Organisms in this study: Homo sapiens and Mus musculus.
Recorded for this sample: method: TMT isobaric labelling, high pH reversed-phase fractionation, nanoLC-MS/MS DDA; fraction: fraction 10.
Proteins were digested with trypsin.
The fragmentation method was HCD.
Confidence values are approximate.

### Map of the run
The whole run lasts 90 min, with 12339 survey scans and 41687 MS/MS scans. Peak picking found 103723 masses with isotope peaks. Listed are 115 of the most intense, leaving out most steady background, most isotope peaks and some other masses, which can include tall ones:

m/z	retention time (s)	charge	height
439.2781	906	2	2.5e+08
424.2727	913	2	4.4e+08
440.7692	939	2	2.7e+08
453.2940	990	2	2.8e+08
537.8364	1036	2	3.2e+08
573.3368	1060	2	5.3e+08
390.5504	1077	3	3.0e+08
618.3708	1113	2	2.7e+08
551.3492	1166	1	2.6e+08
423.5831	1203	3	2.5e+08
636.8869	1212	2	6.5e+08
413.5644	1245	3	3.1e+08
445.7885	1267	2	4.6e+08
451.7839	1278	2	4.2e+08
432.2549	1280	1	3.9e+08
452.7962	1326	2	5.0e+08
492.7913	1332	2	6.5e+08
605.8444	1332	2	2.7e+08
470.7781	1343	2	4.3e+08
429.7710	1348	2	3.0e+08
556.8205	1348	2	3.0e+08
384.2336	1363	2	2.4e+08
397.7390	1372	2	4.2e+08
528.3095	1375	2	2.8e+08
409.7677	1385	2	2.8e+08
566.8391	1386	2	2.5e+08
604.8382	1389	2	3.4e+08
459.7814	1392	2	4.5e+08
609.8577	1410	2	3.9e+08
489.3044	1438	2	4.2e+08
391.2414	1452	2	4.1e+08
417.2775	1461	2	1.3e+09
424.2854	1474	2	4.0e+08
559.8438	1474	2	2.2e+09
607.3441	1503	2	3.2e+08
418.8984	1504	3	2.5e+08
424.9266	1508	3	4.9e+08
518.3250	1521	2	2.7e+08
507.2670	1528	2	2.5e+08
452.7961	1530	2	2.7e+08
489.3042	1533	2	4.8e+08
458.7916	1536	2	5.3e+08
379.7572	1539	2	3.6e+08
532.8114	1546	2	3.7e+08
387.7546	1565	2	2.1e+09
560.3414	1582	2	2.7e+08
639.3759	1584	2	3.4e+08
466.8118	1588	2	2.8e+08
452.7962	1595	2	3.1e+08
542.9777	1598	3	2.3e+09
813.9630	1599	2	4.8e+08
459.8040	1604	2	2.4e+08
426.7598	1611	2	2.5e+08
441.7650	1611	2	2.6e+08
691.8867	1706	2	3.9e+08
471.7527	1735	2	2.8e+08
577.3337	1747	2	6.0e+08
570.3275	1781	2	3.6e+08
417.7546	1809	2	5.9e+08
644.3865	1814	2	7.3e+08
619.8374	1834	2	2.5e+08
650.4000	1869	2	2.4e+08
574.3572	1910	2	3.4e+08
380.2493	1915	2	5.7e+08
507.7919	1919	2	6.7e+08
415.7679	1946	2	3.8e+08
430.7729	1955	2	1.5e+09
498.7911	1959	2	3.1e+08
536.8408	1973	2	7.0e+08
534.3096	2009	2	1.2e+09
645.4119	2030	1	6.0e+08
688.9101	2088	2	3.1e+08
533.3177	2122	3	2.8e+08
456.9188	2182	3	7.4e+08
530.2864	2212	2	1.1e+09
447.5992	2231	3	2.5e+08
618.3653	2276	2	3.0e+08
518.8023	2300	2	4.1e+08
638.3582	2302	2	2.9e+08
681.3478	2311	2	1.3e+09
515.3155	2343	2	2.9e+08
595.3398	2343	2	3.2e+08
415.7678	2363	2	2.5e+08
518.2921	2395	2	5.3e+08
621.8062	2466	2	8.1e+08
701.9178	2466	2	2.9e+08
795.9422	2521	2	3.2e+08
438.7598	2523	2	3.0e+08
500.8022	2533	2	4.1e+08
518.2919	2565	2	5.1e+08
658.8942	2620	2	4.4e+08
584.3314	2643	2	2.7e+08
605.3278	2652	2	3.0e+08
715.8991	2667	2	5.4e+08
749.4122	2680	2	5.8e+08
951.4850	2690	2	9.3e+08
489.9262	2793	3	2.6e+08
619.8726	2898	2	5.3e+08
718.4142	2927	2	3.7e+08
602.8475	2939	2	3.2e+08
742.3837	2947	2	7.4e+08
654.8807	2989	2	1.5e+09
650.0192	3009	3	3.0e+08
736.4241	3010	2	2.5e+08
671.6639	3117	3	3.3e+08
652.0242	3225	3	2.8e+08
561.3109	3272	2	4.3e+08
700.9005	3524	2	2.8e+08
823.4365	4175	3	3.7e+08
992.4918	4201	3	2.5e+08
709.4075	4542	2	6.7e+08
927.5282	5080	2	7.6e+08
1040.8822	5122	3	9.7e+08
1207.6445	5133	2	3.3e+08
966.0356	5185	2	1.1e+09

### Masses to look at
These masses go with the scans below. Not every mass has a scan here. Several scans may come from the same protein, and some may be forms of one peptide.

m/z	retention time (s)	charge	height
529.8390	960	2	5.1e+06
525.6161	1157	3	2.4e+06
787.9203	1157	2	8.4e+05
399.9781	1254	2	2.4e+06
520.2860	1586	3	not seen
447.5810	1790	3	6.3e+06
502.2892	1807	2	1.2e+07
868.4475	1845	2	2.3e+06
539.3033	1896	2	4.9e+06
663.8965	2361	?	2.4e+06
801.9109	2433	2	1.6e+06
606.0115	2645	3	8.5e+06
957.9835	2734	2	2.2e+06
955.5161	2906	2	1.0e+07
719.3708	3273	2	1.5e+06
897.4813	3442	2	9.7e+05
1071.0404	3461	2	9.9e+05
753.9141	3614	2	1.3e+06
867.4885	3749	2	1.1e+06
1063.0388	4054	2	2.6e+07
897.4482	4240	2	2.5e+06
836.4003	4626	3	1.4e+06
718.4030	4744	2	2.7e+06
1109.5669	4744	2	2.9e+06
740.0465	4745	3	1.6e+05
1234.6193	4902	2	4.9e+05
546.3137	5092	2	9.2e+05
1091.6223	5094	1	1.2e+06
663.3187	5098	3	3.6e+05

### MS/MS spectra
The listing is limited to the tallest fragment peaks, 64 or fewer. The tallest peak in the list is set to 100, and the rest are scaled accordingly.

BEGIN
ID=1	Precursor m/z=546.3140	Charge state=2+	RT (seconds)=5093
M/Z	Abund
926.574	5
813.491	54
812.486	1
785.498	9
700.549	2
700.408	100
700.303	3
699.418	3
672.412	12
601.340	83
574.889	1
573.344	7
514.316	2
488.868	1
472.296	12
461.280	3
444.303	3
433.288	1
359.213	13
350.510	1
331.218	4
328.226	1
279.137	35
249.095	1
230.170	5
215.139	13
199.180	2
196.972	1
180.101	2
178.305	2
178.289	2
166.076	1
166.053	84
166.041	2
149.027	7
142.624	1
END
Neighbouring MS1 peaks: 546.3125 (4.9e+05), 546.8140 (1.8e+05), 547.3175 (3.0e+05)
Candidate sequences:
1. [+229.1629]-ELEVLLM[+15.9949], probability 99%
Source protein: Large ribosomal subunit protein eL32 (Rpl32, P62911)
Identified fragments:
m/z 166.053: y1
m/z 215.139: y2-CH4SO
m/z 230.170: intact tag
m/z 279.137: y2
m/z 331.218: a1
m/z 359.213: b1
m/z 444.303: a2
m/z 472.296: b2
m/z 514.316: precursor-CH4SO²⁺
m/z 573.344: a3
m/z 601.340: b3
m/z 672.412: a4
m/z 700.408: b4
m/z 785.498: a5
m/z 813.491: b5
m/z 926.574: b6

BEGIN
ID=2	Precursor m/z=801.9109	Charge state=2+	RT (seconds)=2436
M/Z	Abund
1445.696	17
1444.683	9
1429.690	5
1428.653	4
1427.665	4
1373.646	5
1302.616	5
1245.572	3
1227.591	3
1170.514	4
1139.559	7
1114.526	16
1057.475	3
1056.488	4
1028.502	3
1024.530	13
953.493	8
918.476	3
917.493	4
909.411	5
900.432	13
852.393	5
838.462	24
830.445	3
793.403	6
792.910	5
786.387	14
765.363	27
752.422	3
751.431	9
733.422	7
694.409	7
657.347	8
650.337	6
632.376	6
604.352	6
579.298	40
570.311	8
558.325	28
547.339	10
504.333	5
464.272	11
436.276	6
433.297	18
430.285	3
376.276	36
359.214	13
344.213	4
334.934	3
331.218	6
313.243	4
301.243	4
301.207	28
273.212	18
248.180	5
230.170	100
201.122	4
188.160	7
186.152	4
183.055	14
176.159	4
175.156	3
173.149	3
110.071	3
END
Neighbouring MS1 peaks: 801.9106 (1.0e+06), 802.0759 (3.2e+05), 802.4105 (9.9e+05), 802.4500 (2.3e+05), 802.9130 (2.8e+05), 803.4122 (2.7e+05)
Candidate sequences:
1. [+229.1629]-AYDADSGFNGK[+229.1629], probability 99%
Source protein: Protocadherin Fat 3 (Fat3, Q8BNA6)
Identified fragments:
m/z 230.170: intact tag
m/z 273.212: a1
m/z 301.207: b1
m/z 376.276: y1
m/z 433.297: y2
m/z 436.276: a2
m/z 464.272: b2
m/z 547.339: y3
m/z 579.298: b3
m/z 650.337: b4
m/z 694.409: y4
m/z 751.431: y5
m/z 765.363: b5
m/z 792.910: precursor-H2O²⁺
m/z 793.403: precursor-NH3²⁺
m/z 838.462: y6
m/z 852.393: b6
m/z 909.411: b7
m/z 953.493: y7
m/z 1024.530: y8
m/z 1056.488: b8
m/z 1139.559: y9
m/z 1302.616: y10

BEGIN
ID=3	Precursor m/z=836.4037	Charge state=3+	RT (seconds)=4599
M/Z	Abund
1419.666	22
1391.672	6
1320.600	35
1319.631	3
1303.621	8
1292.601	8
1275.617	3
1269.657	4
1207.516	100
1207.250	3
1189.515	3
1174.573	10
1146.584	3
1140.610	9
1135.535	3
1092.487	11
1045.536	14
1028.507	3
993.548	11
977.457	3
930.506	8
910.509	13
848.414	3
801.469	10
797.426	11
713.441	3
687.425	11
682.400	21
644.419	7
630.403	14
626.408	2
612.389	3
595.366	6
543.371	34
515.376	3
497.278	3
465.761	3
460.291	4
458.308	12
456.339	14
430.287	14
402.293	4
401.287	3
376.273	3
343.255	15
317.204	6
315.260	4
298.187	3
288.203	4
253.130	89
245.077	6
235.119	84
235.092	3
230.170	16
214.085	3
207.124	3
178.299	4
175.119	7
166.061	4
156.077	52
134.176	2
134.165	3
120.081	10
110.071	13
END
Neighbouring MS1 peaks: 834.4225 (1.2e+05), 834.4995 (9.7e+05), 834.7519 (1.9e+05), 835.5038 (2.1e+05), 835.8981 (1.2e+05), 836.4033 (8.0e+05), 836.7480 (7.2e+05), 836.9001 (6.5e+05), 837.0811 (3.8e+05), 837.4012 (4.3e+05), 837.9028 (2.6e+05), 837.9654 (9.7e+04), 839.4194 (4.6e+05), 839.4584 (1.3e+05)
Candidate sequences:
1. [+229.1629]-SILSGNEDEEFM[+15.9949]LDSHGILR, probability 90%
Source protein: Protocadherin Fat 3 (Fat3, Q8BNA6)
Identified fragments:
m/z 110.071: imm H
m/z 120.081: imm F
m/z 175.119: y1
m/z 230.170: intact tag
m/z 288.203: y2
m/z 298.187: y5²⁺
m/z 317.204: b1
m/z 401.287: y3
m/z 402.293: a2
m/z 430.287: b2
m/z 458.308: y4
m/z 515.376: a3
m/z 543.371: b3
m/z 595.366: y5
m/z 612.389: b4-H2O
m/z 630.403: b4
m/z 682.400: y6
m/z 687.425: b5
m/z 797.426: y7
m/z 801.469: b6
m/z 910.509: y8
m/z 930.506: b7
m/z 993.548: y9-CH4SO
m/z 1028.507: b8-NH3
m/z 1045.536: b8
m/z 1140.610: y10-CH4SO
m/z 1146.584: a9
m/z 1174.573: b9
m/z 1269.657: y11-CH4SO
m/z 1303.621: b10

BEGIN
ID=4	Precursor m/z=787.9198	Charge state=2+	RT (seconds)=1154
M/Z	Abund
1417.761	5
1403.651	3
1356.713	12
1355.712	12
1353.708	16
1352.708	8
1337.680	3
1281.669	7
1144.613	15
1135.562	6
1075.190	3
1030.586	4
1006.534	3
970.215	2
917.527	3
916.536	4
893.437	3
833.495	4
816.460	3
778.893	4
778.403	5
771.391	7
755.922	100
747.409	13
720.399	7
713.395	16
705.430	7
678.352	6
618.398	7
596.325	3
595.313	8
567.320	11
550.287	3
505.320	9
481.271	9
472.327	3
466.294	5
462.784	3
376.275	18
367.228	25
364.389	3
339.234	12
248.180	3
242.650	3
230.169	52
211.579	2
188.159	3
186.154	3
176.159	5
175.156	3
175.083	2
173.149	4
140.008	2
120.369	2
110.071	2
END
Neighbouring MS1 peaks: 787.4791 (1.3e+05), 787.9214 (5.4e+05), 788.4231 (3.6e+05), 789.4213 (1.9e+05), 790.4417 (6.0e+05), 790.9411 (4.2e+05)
Candidate sequences:
1. [+229.1629]-HNNM[+15.9949]QSLEK[+229.1629], probability 99%
Source protein: Serine palmitoyltransferase 2 (Sptlc2, P97363)
Identified fragments:
m/z 110.071: imm H
m/z 230.169: intact tag
m/z 339.234: a1
m/z 367.228: b1
m/z 376.275: y1
m/z 481.271: b2
m/z 505.320: y2
m/z 567.320: a3
m/z 595.313: b3
m/z 618.398: y3
m/z 678.352: b4-CH4SO
m/z 705.430: y4
m/z 755.922: precursor-CH4SO²⁺
m/z 816.460: y5-NH3
m/z 833.495: y5
m/z 893.437: b6-CH4SO
m/z 1135.562: b8-CH4SO
m/z 1144.613: y8-CH4SO

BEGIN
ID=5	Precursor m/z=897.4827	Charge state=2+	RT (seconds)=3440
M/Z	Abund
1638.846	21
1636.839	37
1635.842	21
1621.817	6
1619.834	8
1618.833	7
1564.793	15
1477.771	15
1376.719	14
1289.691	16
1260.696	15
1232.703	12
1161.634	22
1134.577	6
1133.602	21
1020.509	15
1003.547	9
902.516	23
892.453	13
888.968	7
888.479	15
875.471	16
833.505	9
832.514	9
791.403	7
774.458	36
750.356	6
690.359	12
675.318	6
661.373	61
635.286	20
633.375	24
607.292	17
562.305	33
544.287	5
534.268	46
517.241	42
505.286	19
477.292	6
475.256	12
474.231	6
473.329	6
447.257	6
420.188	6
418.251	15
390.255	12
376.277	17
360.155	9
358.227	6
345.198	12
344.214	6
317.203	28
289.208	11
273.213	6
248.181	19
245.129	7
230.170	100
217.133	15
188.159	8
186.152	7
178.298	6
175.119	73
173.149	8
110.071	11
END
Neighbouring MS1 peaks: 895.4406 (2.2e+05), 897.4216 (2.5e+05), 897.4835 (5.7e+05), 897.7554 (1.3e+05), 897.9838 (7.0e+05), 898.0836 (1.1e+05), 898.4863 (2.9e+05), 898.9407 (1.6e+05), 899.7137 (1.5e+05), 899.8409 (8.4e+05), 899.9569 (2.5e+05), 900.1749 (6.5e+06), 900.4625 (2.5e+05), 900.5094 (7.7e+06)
Candidate sequences:
1. [+229.1629]-STSGVIQTTGVPFDR, probability 99%
Source protein: Protocadherin Fat 3 (Fat3, Q8BNA6)
Identified fragments:
m/z 175.119: y1
m/z 217.133: int. PF-CO
m/z 230.170: intact tag
m/z 245.129: int. PF
m/z 289.208: a1
m/z 317.203: b1
m/z 360.155: int. PFD
m/z 390.255: a2
m/z 418.251: b2
m/z 420.188: y3-NH3
m/z 477.292: a3
m/z 505.286: b3
m/z 517.241: y4-NH3
m/z 534.268: y4
m/z 562.305: b4
m/z 633.375: a5
m/z 661.373: b5
m/z 690.359: y6
m/z 774.458: b6
m/z 791.403: y7
m/z 888.479: precursor-H2O²⁺
m/z 888.968: precursor-NH3²⁺
m/z 892.453: y8
m/z 902.516: b7
m/z 1020.509: y9
m/z 1133.602: y10
m/z 1161.634: b10
m/z 1232.703: a11
m/z 1260.696: b11
m/z 1289.691: y12
m/z 1376.719: y13
m/z 1477.771: y14

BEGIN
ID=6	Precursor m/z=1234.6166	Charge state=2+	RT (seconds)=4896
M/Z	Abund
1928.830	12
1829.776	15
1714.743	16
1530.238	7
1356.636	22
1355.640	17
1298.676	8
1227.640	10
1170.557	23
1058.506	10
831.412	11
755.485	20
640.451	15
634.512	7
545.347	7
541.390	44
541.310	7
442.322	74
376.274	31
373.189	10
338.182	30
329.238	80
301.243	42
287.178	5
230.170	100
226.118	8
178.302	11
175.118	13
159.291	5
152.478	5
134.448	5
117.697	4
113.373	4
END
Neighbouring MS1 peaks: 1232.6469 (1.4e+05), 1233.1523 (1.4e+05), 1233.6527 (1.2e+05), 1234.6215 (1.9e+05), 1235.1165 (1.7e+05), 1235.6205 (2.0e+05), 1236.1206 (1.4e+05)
Candidate sequences:
1. [+229.1629]-VIVVDENDNAPQFMTVEYR, probability 99%
Source protein: Protocadherin Fat 3 (Fat3, Q8BNA6)
Identified fragments:
m/z 175.118: y1
m/z 226.118: int. PQ
m/z 230.170: intact tag
m/z 301.243: a1
m/z 329.238: b1
m/z 338.182: y2
m/z 373.189: int. PQF
m/z 442.322: b2
m/z 541.390: b3
m/z 755.485: b5
m/z 1170.557: y9
m/z 1227.640: b9
m/z 1298.676: b10
m/z 1355.640: y11
m/z 1356.636: y11 13C

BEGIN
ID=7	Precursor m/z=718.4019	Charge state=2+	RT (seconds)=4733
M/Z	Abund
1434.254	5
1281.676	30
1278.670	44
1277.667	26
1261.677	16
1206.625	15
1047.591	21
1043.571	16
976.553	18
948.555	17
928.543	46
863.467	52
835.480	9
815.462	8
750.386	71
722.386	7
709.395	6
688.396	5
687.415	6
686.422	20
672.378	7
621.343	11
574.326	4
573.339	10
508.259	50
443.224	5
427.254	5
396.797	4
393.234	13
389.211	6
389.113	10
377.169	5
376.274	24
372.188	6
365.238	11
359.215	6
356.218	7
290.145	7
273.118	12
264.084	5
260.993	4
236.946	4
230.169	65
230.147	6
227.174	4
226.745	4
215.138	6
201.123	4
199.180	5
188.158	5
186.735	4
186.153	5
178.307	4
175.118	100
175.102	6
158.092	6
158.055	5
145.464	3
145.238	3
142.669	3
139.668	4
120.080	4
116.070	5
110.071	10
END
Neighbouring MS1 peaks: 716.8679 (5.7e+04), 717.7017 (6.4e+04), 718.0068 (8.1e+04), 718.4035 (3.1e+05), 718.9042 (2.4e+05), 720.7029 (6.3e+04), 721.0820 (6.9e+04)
Candidate sequences:
1. [+229.1629]-YDLEILAVDR, probability 99%
Source protein: Protocadherin Fat 3 (Fat3, Q8BNA6)
Identified fragments:
m/z 158.092: y1-NH3
m/z 175.118: y1
m/z 199.180: int. IL-CO
m/z 227.174: int. IL
m/z 230.169: intact tag
m/z 273.118: y2-NH3
m/z 290.145: y2
m/z 356.218: int. LEI
m/z 365.238: a1
m/z 372.188: y3-NH3
m/z 389.211: y3
m/z 393.234: b1
m/z 427.254: int. EILA
m/z 443.224: y4-NH3
m/z 508.259: b2
m/z 573.339: y5
m/z 621.343: b3
m/z 686.422: y6
m/z 709.395: precursor-H2O²⁺
m/z 722.386: a4
m/z 750.386: b4
m/z 815.462: y7
m/z 835.480: a5
m/z 863.467: b5
m/z 928.543: y8
m/z 948.555: a6
m/z 976.553: b6
m/z 1043.571: y9
m/z 1047.591: b7
m/z 1261.677: b9

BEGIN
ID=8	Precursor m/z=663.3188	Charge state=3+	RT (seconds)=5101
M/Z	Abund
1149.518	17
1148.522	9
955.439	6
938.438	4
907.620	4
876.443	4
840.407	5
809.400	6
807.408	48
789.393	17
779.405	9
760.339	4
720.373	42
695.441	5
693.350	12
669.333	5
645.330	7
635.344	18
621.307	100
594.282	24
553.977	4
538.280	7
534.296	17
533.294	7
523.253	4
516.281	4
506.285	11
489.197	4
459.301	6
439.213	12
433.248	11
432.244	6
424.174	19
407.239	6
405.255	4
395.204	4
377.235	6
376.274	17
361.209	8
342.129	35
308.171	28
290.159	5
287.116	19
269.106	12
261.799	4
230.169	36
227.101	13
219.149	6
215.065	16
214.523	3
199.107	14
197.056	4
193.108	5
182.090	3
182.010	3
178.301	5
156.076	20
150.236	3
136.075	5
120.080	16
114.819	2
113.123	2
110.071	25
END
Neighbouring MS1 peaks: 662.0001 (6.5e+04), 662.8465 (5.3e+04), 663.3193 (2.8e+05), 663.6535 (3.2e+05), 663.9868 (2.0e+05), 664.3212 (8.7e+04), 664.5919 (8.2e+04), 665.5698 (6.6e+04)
Candidate sequences:
1. [+229.1629]-FEDVSPEDFVGLHMH, probability 99%
Source protein: Protocadherin Fat 3 (Fat3, Q8BNA6)
Identified fragments:
m/z 110.071: imm H
m/z 120.080: imm F
m/z 156.076: y1
m/z 199.107: int. PE-CO
m/z 227.101: int. PE
m/z 230.169: intact tag
m/z 269.106: y2-H2O
m/z 287.116: y2
m/z 308.171: int. GLH
m/z 342.129: int. PED
m/z 377.235: b1
m/z 407.239: int. VGLH
m/z 424.174: y3
m/z 439.213: int. GLHM
m/z 489.197: int. PEDF
m/z 506.285: b2
m/z 594.282: y5
m/z 621.307: b3
m/z 693.350: y6
m/z 720.373: b4
m/z 779.405: a5
m/z 789.393: b5-H2O
m/z 807.408: b5
m/z 840.407: y7
m/z 955.439: y8
m/z 1148.522: b8

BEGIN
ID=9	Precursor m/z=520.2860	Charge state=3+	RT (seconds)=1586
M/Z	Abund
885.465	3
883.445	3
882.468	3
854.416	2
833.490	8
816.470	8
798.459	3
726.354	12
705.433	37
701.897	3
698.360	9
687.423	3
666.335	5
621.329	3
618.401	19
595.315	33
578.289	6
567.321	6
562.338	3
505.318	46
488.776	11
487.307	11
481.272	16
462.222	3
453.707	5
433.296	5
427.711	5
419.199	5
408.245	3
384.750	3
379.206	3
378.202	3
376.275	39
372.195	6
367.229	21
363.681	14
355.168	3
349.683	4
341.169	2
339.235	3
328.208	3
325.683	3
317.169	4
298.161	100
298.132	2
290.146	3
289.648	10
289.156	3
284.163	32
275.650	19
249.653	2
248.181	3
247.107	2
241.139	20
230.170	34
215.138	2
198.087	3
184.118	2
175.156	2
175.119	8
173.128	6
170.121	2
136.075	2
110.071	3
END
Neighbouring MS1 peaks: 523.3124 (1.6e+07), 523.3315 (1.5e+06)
Compared with scan 4, the neutral mass is about 15.99 Da lighter. Shared peaks include scan 4's b1, b2, b3, y1, y2, y3, y4 and y5.
Candidate sequences:
1. [+229.1629]-HNNMQSLEK[+229.1629], probability 99%
Source protein: Serine palmitoyltransferase 2 (Sptlc2, P97363)
Identified fragments:
m/z 110.071: imm H
m/z 184.118: b1²⁺
m/z 230.170: intact tag
m/z 241.139: b2²⁺
m/z 289.156: b3-H2O²⁺
m/z 289.648: b3-NH3²⁺
m/z 298.161: b3²⁺
m/z 339.235: a1
m/z 355.168: b4-NH3²⁺
m/z 363.681: b4²⁺
m/z 367.229: b1
m/z 376.275: y1
m/z 408.245: y5-H2O²⁺
m/z 419.199: b5-NH3²⁺
m/z 427.711: b5²⁺
m/z 462.222: b6-H2O²⁺
m/z 481.272: b2
m/z 487.307: y2-H2O
m/z 505.318: y2
m/z 567.321: a3
m/z 578.289: b3-NH3
m/z 595.315: b3
m/z 618.401: y3
m/z 687.423: y4-H2O
m/z 698.360: a4
m/z 705.433: y4
m/z 726.354: b4
m/z 816.470: y5-NH3
m/z 833.490: y5
m/z 854.416: b5

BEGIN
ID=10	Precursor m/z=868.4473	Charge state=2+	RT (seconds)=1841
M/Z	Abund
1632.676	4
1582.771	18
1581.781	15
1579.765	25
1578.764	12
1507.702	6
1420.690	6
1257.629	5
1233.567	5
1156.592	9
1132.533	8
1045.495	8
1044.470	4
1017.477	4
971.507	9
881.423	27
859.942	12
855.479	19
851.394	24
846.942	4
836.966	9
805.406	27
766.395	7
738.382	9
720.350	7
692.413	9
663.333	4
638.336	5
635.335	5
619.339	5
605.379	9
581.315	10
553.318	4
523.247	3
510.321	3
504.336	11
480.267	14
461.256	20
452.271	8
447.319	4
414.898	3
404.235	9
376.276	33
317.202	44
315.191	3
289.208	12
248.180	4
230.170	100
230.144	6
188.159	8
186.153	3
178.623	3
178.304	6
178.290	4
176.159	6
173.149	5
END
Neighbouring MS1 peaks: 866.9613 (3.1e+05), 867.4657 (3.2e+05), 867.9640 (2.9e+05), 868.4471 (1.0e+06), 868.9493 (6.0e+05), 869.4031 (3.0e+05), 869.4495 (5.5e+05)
Candidate sequences:
1. [+229.1629]-SYTGQDYSTQK[+229.1629], probability 99%
Source protein: DNA primase large subunit (Prim2, P33610)
Identified fragments:
m/z 230.170: intact tag
m/z 289.208: a1
m/z 317.202: b1
m/z 376.276: y1
m/z 452.271: a2
m/z 480.267: b2
m/z 504.336: y2
m/z 553.318: a3
m/z 581.315: b3
m/z 605.379: y3
m/z 638.336: b4
m/z 692.413: y4
m/z 766.395: b5
m/z 855.479: y5
m/z 859.942: precursor-NH3²⁺
m/z 881.423: b6

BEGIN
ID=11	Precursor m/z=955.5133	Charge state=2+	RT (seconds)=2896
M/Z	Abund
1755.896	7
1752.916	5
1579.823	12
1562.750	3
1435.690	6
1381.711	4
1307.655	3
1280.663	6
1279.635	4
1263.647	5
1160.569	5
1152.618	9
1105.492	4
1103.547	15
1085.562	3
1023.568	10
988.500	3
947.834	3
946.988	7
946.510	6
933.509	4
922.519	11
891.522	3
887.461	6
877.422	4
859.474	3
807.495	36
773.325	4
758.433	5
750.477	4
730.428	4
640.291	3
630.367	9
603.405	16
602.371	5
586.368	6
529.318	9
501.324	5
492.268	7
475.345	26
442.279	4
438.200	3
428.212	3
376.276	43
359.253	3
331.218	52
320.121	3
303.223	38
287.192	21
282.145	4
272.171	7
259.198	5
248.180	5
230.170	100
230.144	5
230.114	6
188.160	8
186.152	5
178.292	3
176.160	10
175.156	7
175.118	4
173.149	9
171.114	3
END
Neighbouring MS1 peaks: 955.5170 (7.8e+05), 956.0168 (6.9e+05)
Candidate sequences:
1. [+229.1629]-TPTTQETDGFQVK[+229.1629], probability 99%
Source protein: SWI/SNF-related matrix-associated actin-dependent regulator of chromatin subfamily D member 3 (Smarcd3, Q6P9Z1)
Identified fragments:
m/z 230.114: int. TQ
m/z 230.170: intact tag
m/z 303.223: a1
m/z 331.218: b1
m/z 359.253: y1-NH3
m/z 376.276: y1
m/z 428.212: int. PTTQ
m/z 475.345: y2
m/z 501.324: a3
m/z 529.318: b3
m/z 586.368: y3-NH3
m/z 602.371: a4
m/z 603.405: y3
m/z 630.367: b4
m/z 730.428: a5
m/z 750.477: y4
m/z 758.433: b5
m/z 807.495: y5
m/z 859.474: a6
m/z 887.461: b6
m/z 922.519: y6
m/z 946.510: precursor-H2O²⁺
m/z 1023.568: y7
m/z 1103.547: b8
m/z 1152.618: y8
m/z 1160.569: b9
m/z 1263.647: y9-NH3
m/z 1280.663: y9
m/z 1381.711: y10
m/z 1435.690: b11
m/z 1579.823: y12

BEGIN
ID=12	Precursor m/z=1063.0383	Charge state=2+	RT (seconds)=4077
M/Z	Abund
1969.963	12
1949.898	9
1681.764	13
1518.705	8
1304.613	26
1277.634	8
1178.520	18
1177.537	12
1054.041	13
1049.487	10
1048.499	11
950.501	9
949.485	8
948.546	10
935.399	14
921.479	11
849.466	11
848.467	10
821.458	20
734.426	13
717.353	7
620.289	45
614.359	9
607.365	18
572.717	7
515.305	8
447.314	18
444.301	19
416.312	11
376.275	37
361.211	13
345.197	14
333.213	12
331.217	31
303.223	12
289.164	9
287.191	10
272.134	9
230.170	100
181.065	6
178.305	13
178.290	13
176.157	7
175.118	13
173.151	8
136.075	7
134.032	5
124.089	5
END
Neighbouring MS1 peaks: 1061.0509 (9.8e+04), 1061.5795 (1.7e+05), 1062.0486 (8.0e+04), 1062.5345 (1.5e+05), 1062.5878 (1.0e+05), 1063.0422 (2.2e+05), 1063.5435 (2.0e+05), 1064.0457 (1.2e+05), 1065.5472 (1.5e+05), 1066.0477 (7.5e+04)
Candidate sequences:
1. [+229.1629]-TIYVDSLQMQGEIENR, probability 85%
Source protein: Tyrosine-protein kinase transmembrane receptor ROR2 (Ror2, Q9Z138)
Identified fragments:
m/z 136.075: imm Y
m/z 175.118: y1
m/z 230.170: intact tag
m/z 272.134: y2-NH3
m/z 289.164: y2
m/z 303.223: a1
m/z 331.217: b1
m/z 416.312: a2
m/z 444.301: b2
m/z 607.365: b3
m/z 717.353: y6
m/z 821.458: b5
m/z 1054.041: precursor-H2O²⁺
m/z 1304.613: y11
m/z 1518.705: y13
m/z 1681.764: y14
Likely interfering peptide: [+229.1629]-MSGDWELEVNGTEAK[+229.1629] (2+), giving y1 376.275, y2 447.314, b4 620.289, y5 734.426, y6 848.467, b7 1048.499, b8 1177.537

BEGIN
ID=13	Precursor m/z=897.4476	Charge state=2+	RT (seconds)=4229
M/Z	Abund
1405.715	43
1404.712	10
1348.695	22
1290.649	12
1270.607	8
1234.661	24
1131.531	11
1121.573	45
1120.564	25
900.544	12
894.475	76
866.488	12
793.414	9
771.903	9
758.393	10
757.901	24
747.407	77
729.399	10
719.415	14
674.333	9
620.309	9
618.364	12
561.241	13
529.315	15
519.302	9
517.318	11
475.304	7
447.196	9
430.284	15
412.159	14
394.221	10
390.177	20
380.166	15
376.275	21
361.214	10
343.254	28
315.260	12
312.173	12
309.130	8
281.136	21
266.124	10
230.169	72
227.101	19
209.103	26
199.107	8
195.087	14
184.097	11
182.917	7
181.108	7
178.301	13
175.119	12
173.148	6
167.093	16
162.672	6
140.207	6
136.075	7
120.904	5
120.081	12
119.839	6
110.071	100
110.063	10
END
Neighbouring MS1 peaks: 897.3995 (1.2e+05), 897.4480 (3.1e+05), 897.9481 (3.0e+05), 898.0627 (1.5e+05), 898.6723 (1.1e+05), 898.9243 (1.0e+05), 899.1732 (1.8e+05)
Candidate sequences:
1. [+229.1629]-LSSTEFPELGGGHAY, probability 99%
Source protein: Tyrosine-protein kinase transmembrane receptor ROR2 (Ror2, Q9Z138)
Identified fragments:
m/z 110.071: imm H
m/z 120.081: imm F
m/z 136.075: imm Y
m/z 167.093: int. GH-CO
m/z 181.108: int. HA-CO
m/z 195.087: int. GH
m/z 199.107: int. PE-CO
m/z 209.103: int. HA
m/z 227.101: int. PE
m/z 230.169: intact tag
m/z 266.124: int. GHA
m/z 309.130: int. GGGH
m/z 315.260: a1
m/z 343.254: b1
m/z 390.177: y3
m/z 430.284: b2
m/z 447.196: y4
m/z 517.318: b3
m/z 561.241: y6
m/z 618.364: b4
m/z 674.333: y7
m/z 719.415: a5
m/z 729.399: b5-H2O
m/z 747.407: b5
m/z 894.475: b6
m/z 1120.564: b8
m/z 1404.712: b12

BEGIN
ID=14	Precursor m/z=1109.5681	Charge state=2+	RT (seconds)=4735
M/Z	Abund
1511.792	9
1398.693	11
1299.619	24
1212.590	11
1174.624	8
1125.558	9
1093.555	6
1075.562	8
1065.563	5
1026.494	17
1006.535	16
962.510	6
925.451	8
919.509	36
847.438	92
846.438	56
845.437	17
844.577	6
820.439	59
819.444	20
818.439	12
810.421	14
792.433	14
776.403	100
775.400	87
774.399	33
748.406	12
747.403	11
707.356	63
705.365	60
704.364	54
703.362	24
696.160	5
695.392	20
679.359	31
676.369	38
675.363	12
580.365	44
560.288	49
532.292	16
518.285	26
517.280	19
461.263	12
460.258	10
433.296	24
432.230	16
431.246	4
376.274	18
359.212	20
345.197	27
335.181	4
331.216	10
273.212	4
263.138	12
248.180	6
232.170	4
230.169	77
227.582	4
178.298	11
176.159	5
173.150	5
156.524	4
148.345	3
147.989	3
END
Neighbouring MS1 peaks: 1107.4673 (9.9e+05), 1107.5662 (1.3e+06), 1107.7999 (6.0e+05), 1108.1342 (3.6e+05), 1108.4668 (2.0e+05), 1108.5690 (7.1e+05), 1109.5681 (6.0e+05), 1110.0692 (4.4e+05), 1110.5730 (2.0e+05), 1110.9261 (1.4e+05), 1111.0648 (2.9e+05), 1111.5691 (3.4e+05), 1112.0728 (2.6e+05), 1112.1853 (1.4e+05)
Candidate sequences:
1. [+229.1629]-DSQFLVSSVTDDDFGK[+229.1629], probability 99%
Source protein: Nuclear transcription factor, X-box binding-like 1 (Nfxl1, E9Q8I7)
Identified fragments:
m/z 230.169: intact tag
m/z 345.197: b1
m/z 376.274: y1
m/z 432.230: b2
m/z 433.296: y2
m/z 532.292: a3
m/z 560.288: b3
m/z 580.365: y3
m/z 679.359: a4
m/z 695.392: y4
m/z 707.356: b4
m/z 810.421: y5
m/z 820.439: b5
m/z 919.509: b6
m/z 925.451: y6
m/z 1006.535: b7
m/z 1026.494: y7
m/z 1075.562: b8-H2O
m/z 1125.558: y8
m/z 1174.624: b9-H2O
m/z 1212.590: y9
m/z 1299.619: y10
m/z 1398.693: y11
m/z 1511.792: y12

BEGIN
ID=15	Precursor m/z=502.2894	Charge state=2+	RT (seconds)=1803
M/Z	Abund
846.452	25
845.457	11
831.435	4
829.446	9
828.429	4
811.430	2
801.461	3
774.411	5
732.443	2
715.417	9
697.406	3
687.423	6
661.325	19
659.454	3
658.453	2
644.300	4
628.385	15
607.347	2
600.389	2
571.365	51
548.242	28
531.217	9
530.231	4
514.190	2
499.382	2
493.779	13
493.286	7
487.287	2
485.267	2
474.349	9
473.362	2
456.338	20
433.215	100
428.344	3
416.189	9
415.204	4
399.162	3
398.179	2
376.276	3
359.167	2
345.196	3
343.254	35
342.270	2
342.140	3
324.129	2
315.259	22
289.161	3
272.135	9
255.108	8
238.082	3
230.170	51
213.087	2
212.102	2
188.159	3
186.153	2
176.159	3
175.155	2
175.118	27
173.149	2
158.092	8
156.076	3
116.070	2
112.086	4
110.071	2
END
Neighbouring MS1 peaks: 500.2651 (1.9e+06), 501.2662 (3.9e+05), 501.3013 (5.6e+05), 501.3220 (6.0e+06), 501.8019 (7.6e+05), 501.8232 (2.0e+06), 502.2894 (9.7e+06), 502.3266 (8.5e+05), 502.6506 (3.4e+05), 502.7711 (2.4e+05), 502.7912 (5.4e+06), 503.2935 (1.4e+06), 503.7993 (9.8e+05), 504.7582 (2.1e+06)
Candidate sequences:
1. [+229.1629]-LLDGSGGR, probability 75%
Identified fragments:
m/z 112.086: imm R-NH3
m/z 158.092: y1-NH3
m/z 175.118: y1
m/z 230.170: intact tag
m/z 272.135: y3-NH3
m/z 289.161: y3
m/z 315.259: a1
m/z 343.254: b1
m/z 359.167: y4-NH3
m/z 415.204: y5-H2O
m/z 416.189: y5-NH3
m/z 428.344: a2
m/z 433.215: y5
m/z 456.338: b2
m/z 493.286: precursor-H2O²⁺
m/z 493.779: precursor-NH3²⁺
m/z 530.231: y6-H2O
m/z 531.217: y6-NH3
m/z 548.242: y6
m/z 571.365: b3
m/z 600.389: a4
m/z 628.385: b4
m/z 644.300: y7-NH3
m/z 661.325: y7
m/z 687.423: a5
m/z 697.406: b5-H2O
m/z 715.417: b5

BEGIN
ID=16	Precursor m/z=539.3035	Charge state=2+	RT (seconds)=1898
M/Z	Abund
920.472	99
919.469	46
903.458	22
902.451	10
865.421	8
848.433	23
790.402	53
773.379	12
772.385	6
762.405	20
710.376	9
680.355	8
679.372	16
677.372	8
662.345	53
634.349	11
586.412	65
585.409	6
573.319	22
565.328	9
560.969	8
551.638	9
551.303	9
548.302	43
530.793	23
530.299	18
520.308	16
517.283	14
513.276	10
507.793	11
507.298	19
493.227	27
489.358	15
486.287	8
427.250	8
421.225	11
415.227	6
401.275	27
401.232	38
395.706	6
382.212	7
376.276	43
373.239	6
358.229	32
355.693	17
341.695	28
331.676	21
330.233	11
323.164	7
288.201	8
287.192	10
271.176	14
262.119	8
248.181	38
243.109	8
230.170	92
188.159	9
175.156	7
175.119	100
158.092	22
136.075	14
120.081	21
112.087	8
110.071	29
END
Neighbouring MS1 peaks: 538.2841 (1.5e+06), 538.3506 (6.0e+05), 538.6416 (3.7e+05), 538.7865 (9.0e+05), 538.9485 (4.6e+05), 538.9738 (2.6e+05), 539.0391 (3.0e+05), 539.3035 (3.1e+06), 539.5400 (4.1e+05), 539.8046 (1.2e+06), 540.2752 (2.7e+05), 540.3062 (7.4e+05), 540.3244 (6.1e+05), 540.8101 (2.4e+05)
Candidate sequences:
1. [+229.1629]-GNFNQLR, probability 98%
Source protein: Protocadherin Fat 3 (Fat3, Q8BNA6)
Identified fragments:
m/z 112.087: imm R-NH3
m/z 120.081: imm F
m/z 158.092: y1-NH3
m/z 175.119: y1
m/z 230.170: intact tag
m/z 271.176: y2-NH3
m/z 287.192: b1
m/z 288.201: y2
m/z 373.239: a2
m/z 401.232: b2
m/z 513.276: y4-NH3
m/z 520.308: a3
m/z 530.299: y4
m/z 530.793: precursor-NH3²⁺
m/z 548.302: b3
m/z 634.349: a4
m/z 662.345: b4
m/z 677.372: y5
m/z 762.405: a5
m/z 772.385: b5-H2O
m/z 773.379: b5-NH3
m/z 790.402: b5

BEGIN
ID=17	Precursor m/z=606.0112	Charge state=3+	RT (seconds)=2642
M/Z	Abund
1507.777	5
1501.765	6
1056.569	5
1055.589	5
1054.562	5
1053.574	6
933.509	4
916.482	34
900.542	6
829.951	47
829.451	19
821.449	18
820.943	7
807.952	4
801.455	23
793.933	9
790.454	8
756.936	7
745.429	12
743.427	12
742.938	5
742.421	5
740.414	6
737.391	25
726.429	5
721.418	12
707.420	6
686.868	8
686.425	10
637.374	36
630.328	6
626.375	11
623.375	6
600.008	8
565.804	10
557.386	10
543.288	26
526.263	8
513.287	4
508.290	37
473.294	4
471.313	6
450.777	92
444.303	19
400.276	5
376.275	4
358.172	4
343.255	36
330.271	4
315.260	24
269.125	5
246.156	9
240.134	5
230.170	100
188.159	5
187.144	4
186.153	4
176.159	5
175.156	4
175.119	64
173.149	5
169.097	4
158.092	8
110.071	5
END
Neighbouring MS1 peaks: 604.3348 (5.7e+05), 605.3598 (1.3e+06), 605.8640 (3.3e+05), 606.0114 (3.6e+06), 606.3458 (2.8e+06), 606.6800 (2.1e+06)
Candidate sequences:
1. [+229.1629]-LTLEDDK[+229.1629]PAAER, probability 99%
Source protein: U3 small nucleolar RNA-associated protein 18 homolog (Utp18, Q5SSI6)
Identified fragments:
m/z 158.092: y1-NH3
m/z 169.097: int. PA
m/z 175.119: y1
m/z 230.170: intact tag
m/z 240.134: int. PAA
m/z 315.260: a1
m/z 343.255: b1
m/z 358.172: y3-NH3
m/z 444.303: b2
m/z 450.777: y6²⁺
m/z 473.294: int. DK[+229.1629]
m/z 508.290: y7²⁺
m/z 526.263: y5-NH3
m/z 543.288: y5
m/z 557.386: b3
m/z 565.804: y8²⁺
m/z 600.008: precursor-H2O³⁺
m/z 630.328: y9²⁺
m/z 637.374: b7²⁺
m/z 686.425: b4
m/z 686.868: y10²⁺
m/z 721.418: b9²⁺
m/z 737.391: y11²⁺
m/z 756.936: b10²⁺
m/z 801.455: b5
m/z 900.542: y6
m/z 916.482: b6

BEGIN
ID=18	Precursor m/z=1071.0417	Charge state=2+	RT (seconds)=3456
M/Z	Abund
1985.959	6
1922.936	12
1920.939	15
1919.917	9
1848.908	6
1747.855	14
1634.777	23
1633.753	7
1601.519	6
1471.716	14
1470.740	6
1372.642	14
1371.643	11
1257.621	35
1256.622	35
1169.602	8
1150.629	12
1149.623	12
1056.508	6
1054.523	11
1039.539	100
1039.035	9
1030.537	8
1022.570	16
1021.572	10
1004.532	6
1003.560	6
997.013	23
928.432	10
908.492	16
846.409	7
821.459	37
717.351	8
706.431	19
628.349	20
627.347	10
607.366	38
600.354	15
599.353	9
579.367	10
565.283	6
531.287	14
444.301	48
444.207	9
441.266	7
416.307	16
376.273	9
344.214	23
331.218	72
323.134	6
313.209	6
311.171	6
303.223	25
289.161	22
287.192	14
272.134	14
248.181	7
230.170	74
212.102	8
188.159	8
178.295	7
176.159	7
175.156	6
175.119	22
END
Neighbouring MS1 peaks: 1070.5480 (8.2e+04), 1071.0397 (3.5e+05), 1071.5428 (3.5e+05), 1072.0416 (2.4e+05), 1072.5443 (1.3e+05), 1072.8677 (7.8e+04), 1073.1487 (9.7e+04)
Compared with scan 12, this peptide measures about 16.01 Da heavier. Shared peaks include scan 12's b1, b2, b3, b5, y1, y2 and y6.
Candidate sequences:
1. [+229.1629]-TIYVDSLQM[+15.9949]QGEIENR, probability 99%
Source protein: Tyrosine-protein kinase transmembrane receptor ROR2 (Ror2, Q9Z138)
Identified fragments:
m/z 175.119: y1
m/z 230.170: intact tag
m/z 272.134: y2-NH3
m/z 289.161: y2
m/z 303.223: a1
m/z 331.218: b1
m/z 416.307: a2
m/z 444.207: int. DSLQ
m/z 444.301: b2
m/z 531.287: y4
m/z 579.367: a3
m/z 607.366: b3
m/z 706.431: b4
m/z 717.351: y6
m/z 821.459: b5
m/z 908.492: b6
m/z 1003.560: b7-H2O
m/z 1021.572: b7
m/z 1039.035: precursor-CH4SO²⁺
m/z 1056.508: y9-CH4SO
m/z 1149.623: b8
m/z 1150.629: b8 13C
m/z 1256.622: y11-CH4SO
m/z 1257.621: y11-CH4SO 13C
m/z 1371.643: y12-CH4SO
m/z 1372.642: y12-CH4SO 13C

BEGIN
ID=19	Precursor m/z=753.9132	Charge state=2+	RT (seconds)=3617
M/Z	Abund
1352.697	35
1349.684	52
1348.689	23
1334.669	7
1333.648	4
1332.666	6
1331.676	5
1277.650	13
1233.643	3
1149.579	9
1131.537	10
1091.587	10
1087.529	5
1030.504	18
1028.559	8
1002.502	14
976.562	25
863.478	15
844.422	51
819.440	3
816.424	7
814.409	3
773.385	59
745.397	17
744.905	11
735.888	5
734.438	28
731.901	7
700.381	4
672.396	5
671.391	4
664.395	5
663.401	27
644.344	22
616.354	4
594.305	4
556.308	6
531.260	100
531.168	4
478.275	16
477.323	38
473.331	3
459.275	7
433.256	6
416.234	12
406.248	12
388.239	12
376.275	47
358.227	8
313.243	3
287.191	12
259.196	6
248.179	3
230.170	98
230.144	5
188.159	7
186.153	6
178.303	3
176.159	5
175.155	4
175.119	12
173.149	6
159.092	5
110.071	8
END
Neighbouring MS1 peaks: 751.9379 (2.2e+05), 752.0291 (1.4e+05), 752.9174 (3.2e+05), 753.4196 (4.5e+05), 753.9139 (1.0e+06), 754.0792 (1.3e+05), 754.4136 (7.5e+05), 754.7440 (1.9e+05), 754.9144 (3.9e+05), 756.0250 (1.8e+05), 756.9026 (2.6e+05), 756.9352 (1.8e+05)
Candidate sequences:
1. [+229.1629]-GEDLEAWTK[+229.1629], probability 99%
Source protein: Protocadherin Fat 3 (Fat3, Q8BNA6)
Identified fragments:
m/z 159.092: imm W
m/z 230.170: intact tag
m/z 259.196: a1
m/z 287.191: b1
m/z 376.275: y1
m/z 388.239: a2
m/z 416.234: b2
m/z 477.323: y2
m/z 531.260: b3
m/z 644.344: b4
m/z 663.401: y3
m/z 734.438: y4
m/z 744.905: precursor-H2O²⁺
m/z 745.397: precursor-NH3²⁺
m/z 773.385: b5
m/z 816.424: a6
m/z 844.422: b6
m/z 863.478: y5
m/z 976.562: y6
m/z 1002.502: a7
m/z 1030.504: b7
m/z 1091.587: y7
m/z 1131.537: b8

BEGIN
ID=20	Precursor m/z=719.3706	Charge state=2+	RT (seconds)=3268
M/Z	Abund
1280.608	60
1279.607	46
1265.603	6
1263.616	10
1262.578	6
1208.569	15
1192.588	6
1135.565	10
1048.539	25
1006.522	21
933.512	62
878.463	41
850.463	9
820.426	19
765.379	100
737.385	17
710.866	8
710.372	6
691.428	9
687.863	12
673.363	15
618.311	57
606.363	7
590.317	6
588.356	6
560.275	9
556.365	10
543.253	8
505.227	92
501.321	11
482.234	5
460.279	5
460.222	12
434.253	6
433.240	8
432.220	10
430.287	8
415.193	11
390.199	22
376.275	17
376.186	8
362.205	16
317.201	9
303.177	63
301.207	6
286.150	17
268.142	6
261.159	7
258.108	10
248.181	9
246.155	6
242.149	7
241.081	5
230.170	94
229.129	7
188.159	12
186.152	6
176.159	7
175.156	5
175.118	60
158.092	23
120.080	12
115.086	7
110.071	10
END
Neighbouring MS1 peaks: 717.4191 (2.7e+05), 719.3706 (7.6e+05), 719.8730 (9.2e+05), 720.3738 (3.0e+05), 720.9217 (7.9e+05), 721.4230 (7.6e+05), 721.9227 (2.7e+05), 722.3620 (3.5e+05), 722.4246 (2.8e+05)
Candidate sequences:
1. [+229.1629]-C[+57.0215]DLFIQEGAR, probability 99%
Source protein: Cytokine-like nuclear factor N-PAC (Glyr1, D3YYT1)
Identified fragments:
m/z 120.080: imm F
m/z 158.092: y1-NH3
m/z 175.118: y1
m/z 229.129: y2-NH3
m/z 230.170: intact tag
m/z 242.149: int. IQ
m/z 246.155: y2
m/z 258.108: int. QE
m/z 261.159: int. LF
m/z 286.150: y3-NH3
m/z 303.177: y3
m/z 362.205: a1
m/z 376.186: int. DLF
m/z 390.199: b1
m/z 415.193: y4-NH3
m/z 432.220: y4
m/z 505.227: b2
m/z 543.253: y5-NH3
m/z 560.275: y5
m/z 590.317: a3
m/z 618.311: b3
m/z 673.363: y6
m/z 710.372: precursor-H2O²⁺
m/z 737.385: a4
m/z 765.379: b4
m/z 820.426: y7
m/z 850.463: a5
m/z 878.463: b5
m/z 933.512: y8
m/z 1006.522: b6
m/z 1048.539: y9
m/z 1135.565: b7
m/z 1192.588: b8
m/z 1263.616: b9

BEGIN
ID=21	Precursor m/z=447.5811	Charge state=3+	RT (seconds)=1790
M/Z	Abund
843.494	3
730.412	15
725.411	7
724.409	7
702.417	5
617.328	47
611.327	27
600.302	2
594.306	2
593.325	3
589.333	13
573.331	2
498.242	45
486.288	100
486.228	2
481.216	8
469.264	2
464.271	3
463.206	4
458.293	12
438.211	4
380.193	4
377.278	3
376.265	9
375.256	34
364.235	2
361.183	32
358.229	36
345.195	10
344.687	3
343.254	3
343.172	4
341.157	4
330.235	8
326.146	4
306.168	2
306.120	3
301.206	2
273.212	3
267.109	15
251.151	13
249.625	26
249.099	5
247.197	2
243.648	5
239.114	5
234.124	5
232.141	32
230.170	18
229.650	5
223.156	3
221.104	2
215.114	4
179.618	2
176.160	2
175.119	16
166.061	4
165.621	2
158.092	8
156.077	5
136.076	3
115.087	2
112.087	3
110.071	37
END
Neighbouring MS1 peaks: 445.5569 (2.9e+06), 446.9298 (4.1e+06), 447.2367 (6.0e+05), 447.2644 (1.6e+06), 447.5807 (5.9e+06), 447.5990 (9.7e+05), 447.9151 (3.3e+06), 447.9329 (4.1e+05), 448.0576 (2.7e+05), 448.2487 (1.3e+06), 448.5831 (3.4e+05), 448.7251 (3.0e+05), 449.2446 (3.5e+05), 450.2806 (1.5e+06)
Candidate sequences:
1. [+229.1629]-QQMLLHEGR, probability 99%
Source protein: Beta-1,3-galactosyltransferase 6 (B3galt6, Q91Z92)
Identified fragments:
m/z 110.071: imm H
m/z 112.087: imm R-NH3
m/z 158.092: y1-NH3
m/z 175.119: y1
m/z 215.114: y2-NH3
m/z 223.156: int. LH-CO
m/z 230.170: intact tag
m/z 232.141: y2
m/z 239.114: int. HE-CO
m/z 249.099: int. HE-H2O
m/z 249.625: y4²⁺
m/z 251.151: int. LH
m/z 267.109: int. HE
m/z 306.168: y5²⁺
m/z 330.235: a1
m/z 343.172: y3-H2O
m/z 358.229: b1
m/z 361.183: y3
m/z 364.235: int. LLH
m/z 380.193: int. LHE
m/z 458.293: a2
m/z 469.264: b2-NH3
m/z 481.216: y4-NH3
m/z 486.288: b2
m/z 498.242: y4
m/z 589.333: a3
m/z 600.302: b3-NH3
m/z 611.327: y5
m/z 617.328: b3
m/z 702.417: a4
m/z 724.409: y6
m/z 730.412: b4
m/z 843.494: b5

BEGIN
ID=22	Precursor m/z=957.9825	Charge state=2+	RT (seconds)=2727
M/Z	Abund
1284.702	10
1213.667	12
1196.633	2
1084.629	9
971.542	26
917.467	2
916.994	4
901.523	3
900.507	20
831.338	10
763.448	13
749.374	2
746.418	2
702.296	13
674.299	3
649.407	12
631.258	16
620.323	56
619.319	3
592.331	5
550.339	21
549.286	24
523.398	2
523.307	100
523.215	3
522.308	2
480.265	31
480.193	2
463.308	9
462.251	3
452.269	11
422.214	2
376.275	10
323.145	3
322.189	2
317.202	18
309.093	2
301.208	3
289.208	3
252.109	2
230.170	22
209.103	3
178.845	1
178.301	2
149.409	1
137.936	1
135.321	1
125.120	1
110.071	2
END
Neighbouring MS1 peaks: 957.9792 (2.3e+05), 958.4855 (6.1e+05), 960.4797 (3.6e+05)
Candidate sequences:
1. [+229.1629]-SYC[+47.9847]AEIAHNVSSK[+229.1629], probability 90%
Source protein: Large ribosomal subunit protein eL32 (Rpl32, P62911)
Identified fragments:
m/z 110.071: imm H
m/z 209.103: int. AH
m/z 230.170: intact tag
m/z 252.109: int. HN
m/z 289.208: a1
m/z 317.202: b1
m/z 322.189: int. IAH
m/z 323.145: int. AHN
m/z 376.275: y1
m/z 422.214: int. AHNV
m/z 452.269: a2
m/z 462.251: b2-H2O
m/z 463.308: y2
m/z 480.265: b2
m/z 550.339: y3
m/z 631.258: b3
m/z 649.407: y4
m/z 674.299: a4
m/z 702.296: b4
m/z 746.418: y5-NH3
m/z 763.448: y5
m/z 831.338: b5
m/z 900.507: y6
m/z 971.542: y7
m/z 1084.629: y8
m/z 1213.667: y9
m/z 1284.702: y10

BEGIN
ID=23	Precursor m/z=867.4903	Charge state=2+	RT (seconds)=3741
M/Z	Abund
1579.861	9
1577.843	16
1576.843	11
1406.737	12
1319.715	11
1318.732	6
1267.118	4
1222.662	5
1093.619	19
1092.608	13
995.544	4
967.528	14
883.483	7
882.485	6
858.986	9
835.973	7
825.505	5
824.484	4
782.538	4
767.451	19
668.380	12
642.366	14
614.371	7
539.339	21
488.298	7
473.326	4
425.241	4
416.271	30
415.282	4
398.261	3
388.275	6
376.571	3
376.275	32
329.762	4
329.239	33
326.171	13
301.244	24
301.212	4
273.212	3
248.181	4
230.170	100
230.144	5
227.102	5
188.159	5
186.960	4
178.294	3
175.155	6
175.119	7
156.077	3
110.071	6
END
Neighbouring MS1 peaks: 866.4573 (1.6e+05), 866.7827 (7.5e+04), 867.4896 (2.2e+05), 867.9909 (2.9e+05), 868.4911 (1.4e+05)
Candidate sequences:
1. [+229.1629]-VSPEPLDVEYK[+229.1629], probability 99%
Source protein: Protocadherin Fat 3 (Fat3, Q8BNA6)
Identified fragments:
m/z 227.102: int. PE
m/z 230.170: intact tag
m/z 301.244: a1
m/z 326.171: int. PLD
m/z 329.239: b1
m/z 376.275: y1
m/z 388.275: a2
m/z 398.261: b2-H2O
m/z 416.271: b2
m/z 425.241: int. PLDV
m/z 539.339: y2
m/z 614.371: a4
m/z 642.366: b4
m/z 668.380: y3
m/z 767.451: y4
m/z 882.485: y5
m/z 967.528: b7
m/z 1092.608: y7

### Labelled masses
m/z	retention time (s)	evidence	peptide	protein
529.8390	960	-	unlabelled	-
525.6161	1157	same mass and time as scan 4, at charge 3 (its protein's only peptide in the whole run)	[+229.1629]-HNNM[+15.9949]QSLEK[+229.1629]	Sptlc2 (rests on one peptide)
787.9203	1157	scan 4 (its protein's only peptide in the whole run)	[+229.1629]-HNNM[+15.9949]QSLEK[+229.1629]	Sptlc2 (rests on one peptide)
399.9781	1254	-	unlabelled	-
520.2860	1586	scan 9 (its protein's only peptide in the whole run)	[+229.1629]-HNNMQSLEK[+229.1629]	Sptlc2 (rests on one peptide)
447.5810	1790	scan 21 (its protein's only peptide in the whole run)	[+229.1629]-QQMLLHEGR	B3galt6 (rests on one peptide)
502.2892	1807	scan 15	[+229.1629]-LLDGSGGR (uncertain)	-
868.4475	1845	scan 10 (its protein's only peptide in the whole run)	[+229.1629]-SYTGQDYSTQK[+229.1629]	Prim2 (rests on one peptide)
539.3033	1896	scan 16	[+229.1629]-GNFNQLR	Fat3
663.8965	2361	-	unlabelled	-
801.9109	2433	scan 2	[+229.1629]-AYDADSGFNGK[+229.1629]	Fat3
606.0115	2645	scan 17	[+229.1629]-LTLEDDK[+229.1629]PAAER	Utp18
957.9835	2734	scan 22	[+229.1629]-SYC[+47.9847]AEIAHNVSSK[+229.1629]	Rpl32
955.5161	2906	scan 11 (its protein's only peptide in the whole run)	[+229.1629]-TPTTQETDGFQVK[+229.1629]	Smarcd3 (rests on one peptide)
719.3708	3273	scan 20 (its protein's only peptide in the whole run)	[+229.1629]-C[+57.0215]DLFIQEGAR	Glyr1 (rests on one peptide)
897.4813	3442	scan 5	[+229.1629]-STSGVIQTTGVPFDR	Fat3
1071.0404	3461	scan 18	[+229.1629]-TIYVDSLQM[+15.9949]QGEIENR	Ror2
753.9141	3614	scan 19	[+229.1629]-GEDLEAWTK[+229.1629]	Fat3
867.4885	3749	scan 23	[+229.1629]-VSPEPLDVEYK[+229.1629]	Fat3
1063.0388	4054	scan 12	[+229.1629]-TIYVDSLQMQGEIENR	Ror2
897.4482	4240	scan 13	[+229.1629]-LSSTEFPELGGGHAY	Ror2
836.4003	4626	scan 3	[+229.1629]-SILSGNEDEEFM[+15.9949]LDSHGILR	Fat3
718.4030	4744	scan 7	[+229.1629]-YDLEILAVDR	Fat3
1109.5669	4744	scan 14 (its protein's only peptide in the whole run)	[+229.1629]-DSQFLVSSVTDDDFGK[+229.1629]	Nfxl1 (rests on one peptide)
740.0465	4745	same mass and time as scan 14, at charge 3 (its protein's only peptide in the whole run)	[+229.1629]-DSQFLVSSVTDDDFGK[+229.1629]	Nfxl1 (rests on one peptide)
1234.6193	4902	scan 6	[+229.1629]-VIVVDENDNAPQFMTVEYR	Fat3
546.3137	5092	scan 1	[+229.1629]-ELEVLLM[+15.9949]	Rpl32
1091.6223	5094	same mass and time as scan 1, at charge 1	[+229.1629]-ELEVLLM[+15.9949]	Rpl32
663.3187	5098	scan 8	[+229.1629]-FEDVSPEDFVGLHMH	Fat3

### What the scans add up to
- Scans 1 and 22: 2 peptides of Large ribosomal subunit protein eL32 (Rpl32, P62911). These scans cover residues 84-90 and 94-106 of its 135 residues.
- Scans 2, 3, 5, 6, 7, 8, 16, 19 and 23: 9 peptides of Protocadherin Fat 3 (Fat3, Q8BNA6). These scans cover residues 134-142, 226-235, 399-409, 749-759, 2029-2043, 2587-2605, 2663-2669, 3484-3503 and 3652-3666 of its 4555 residues.
- Scans 12, 13 and 18: 2 peptides of Tyrosine-protein kinase transmembrane receptor ROR2 (Ror2, Q9Z138). These scans cover residues 190-205 and 350-364 of its 944 residues.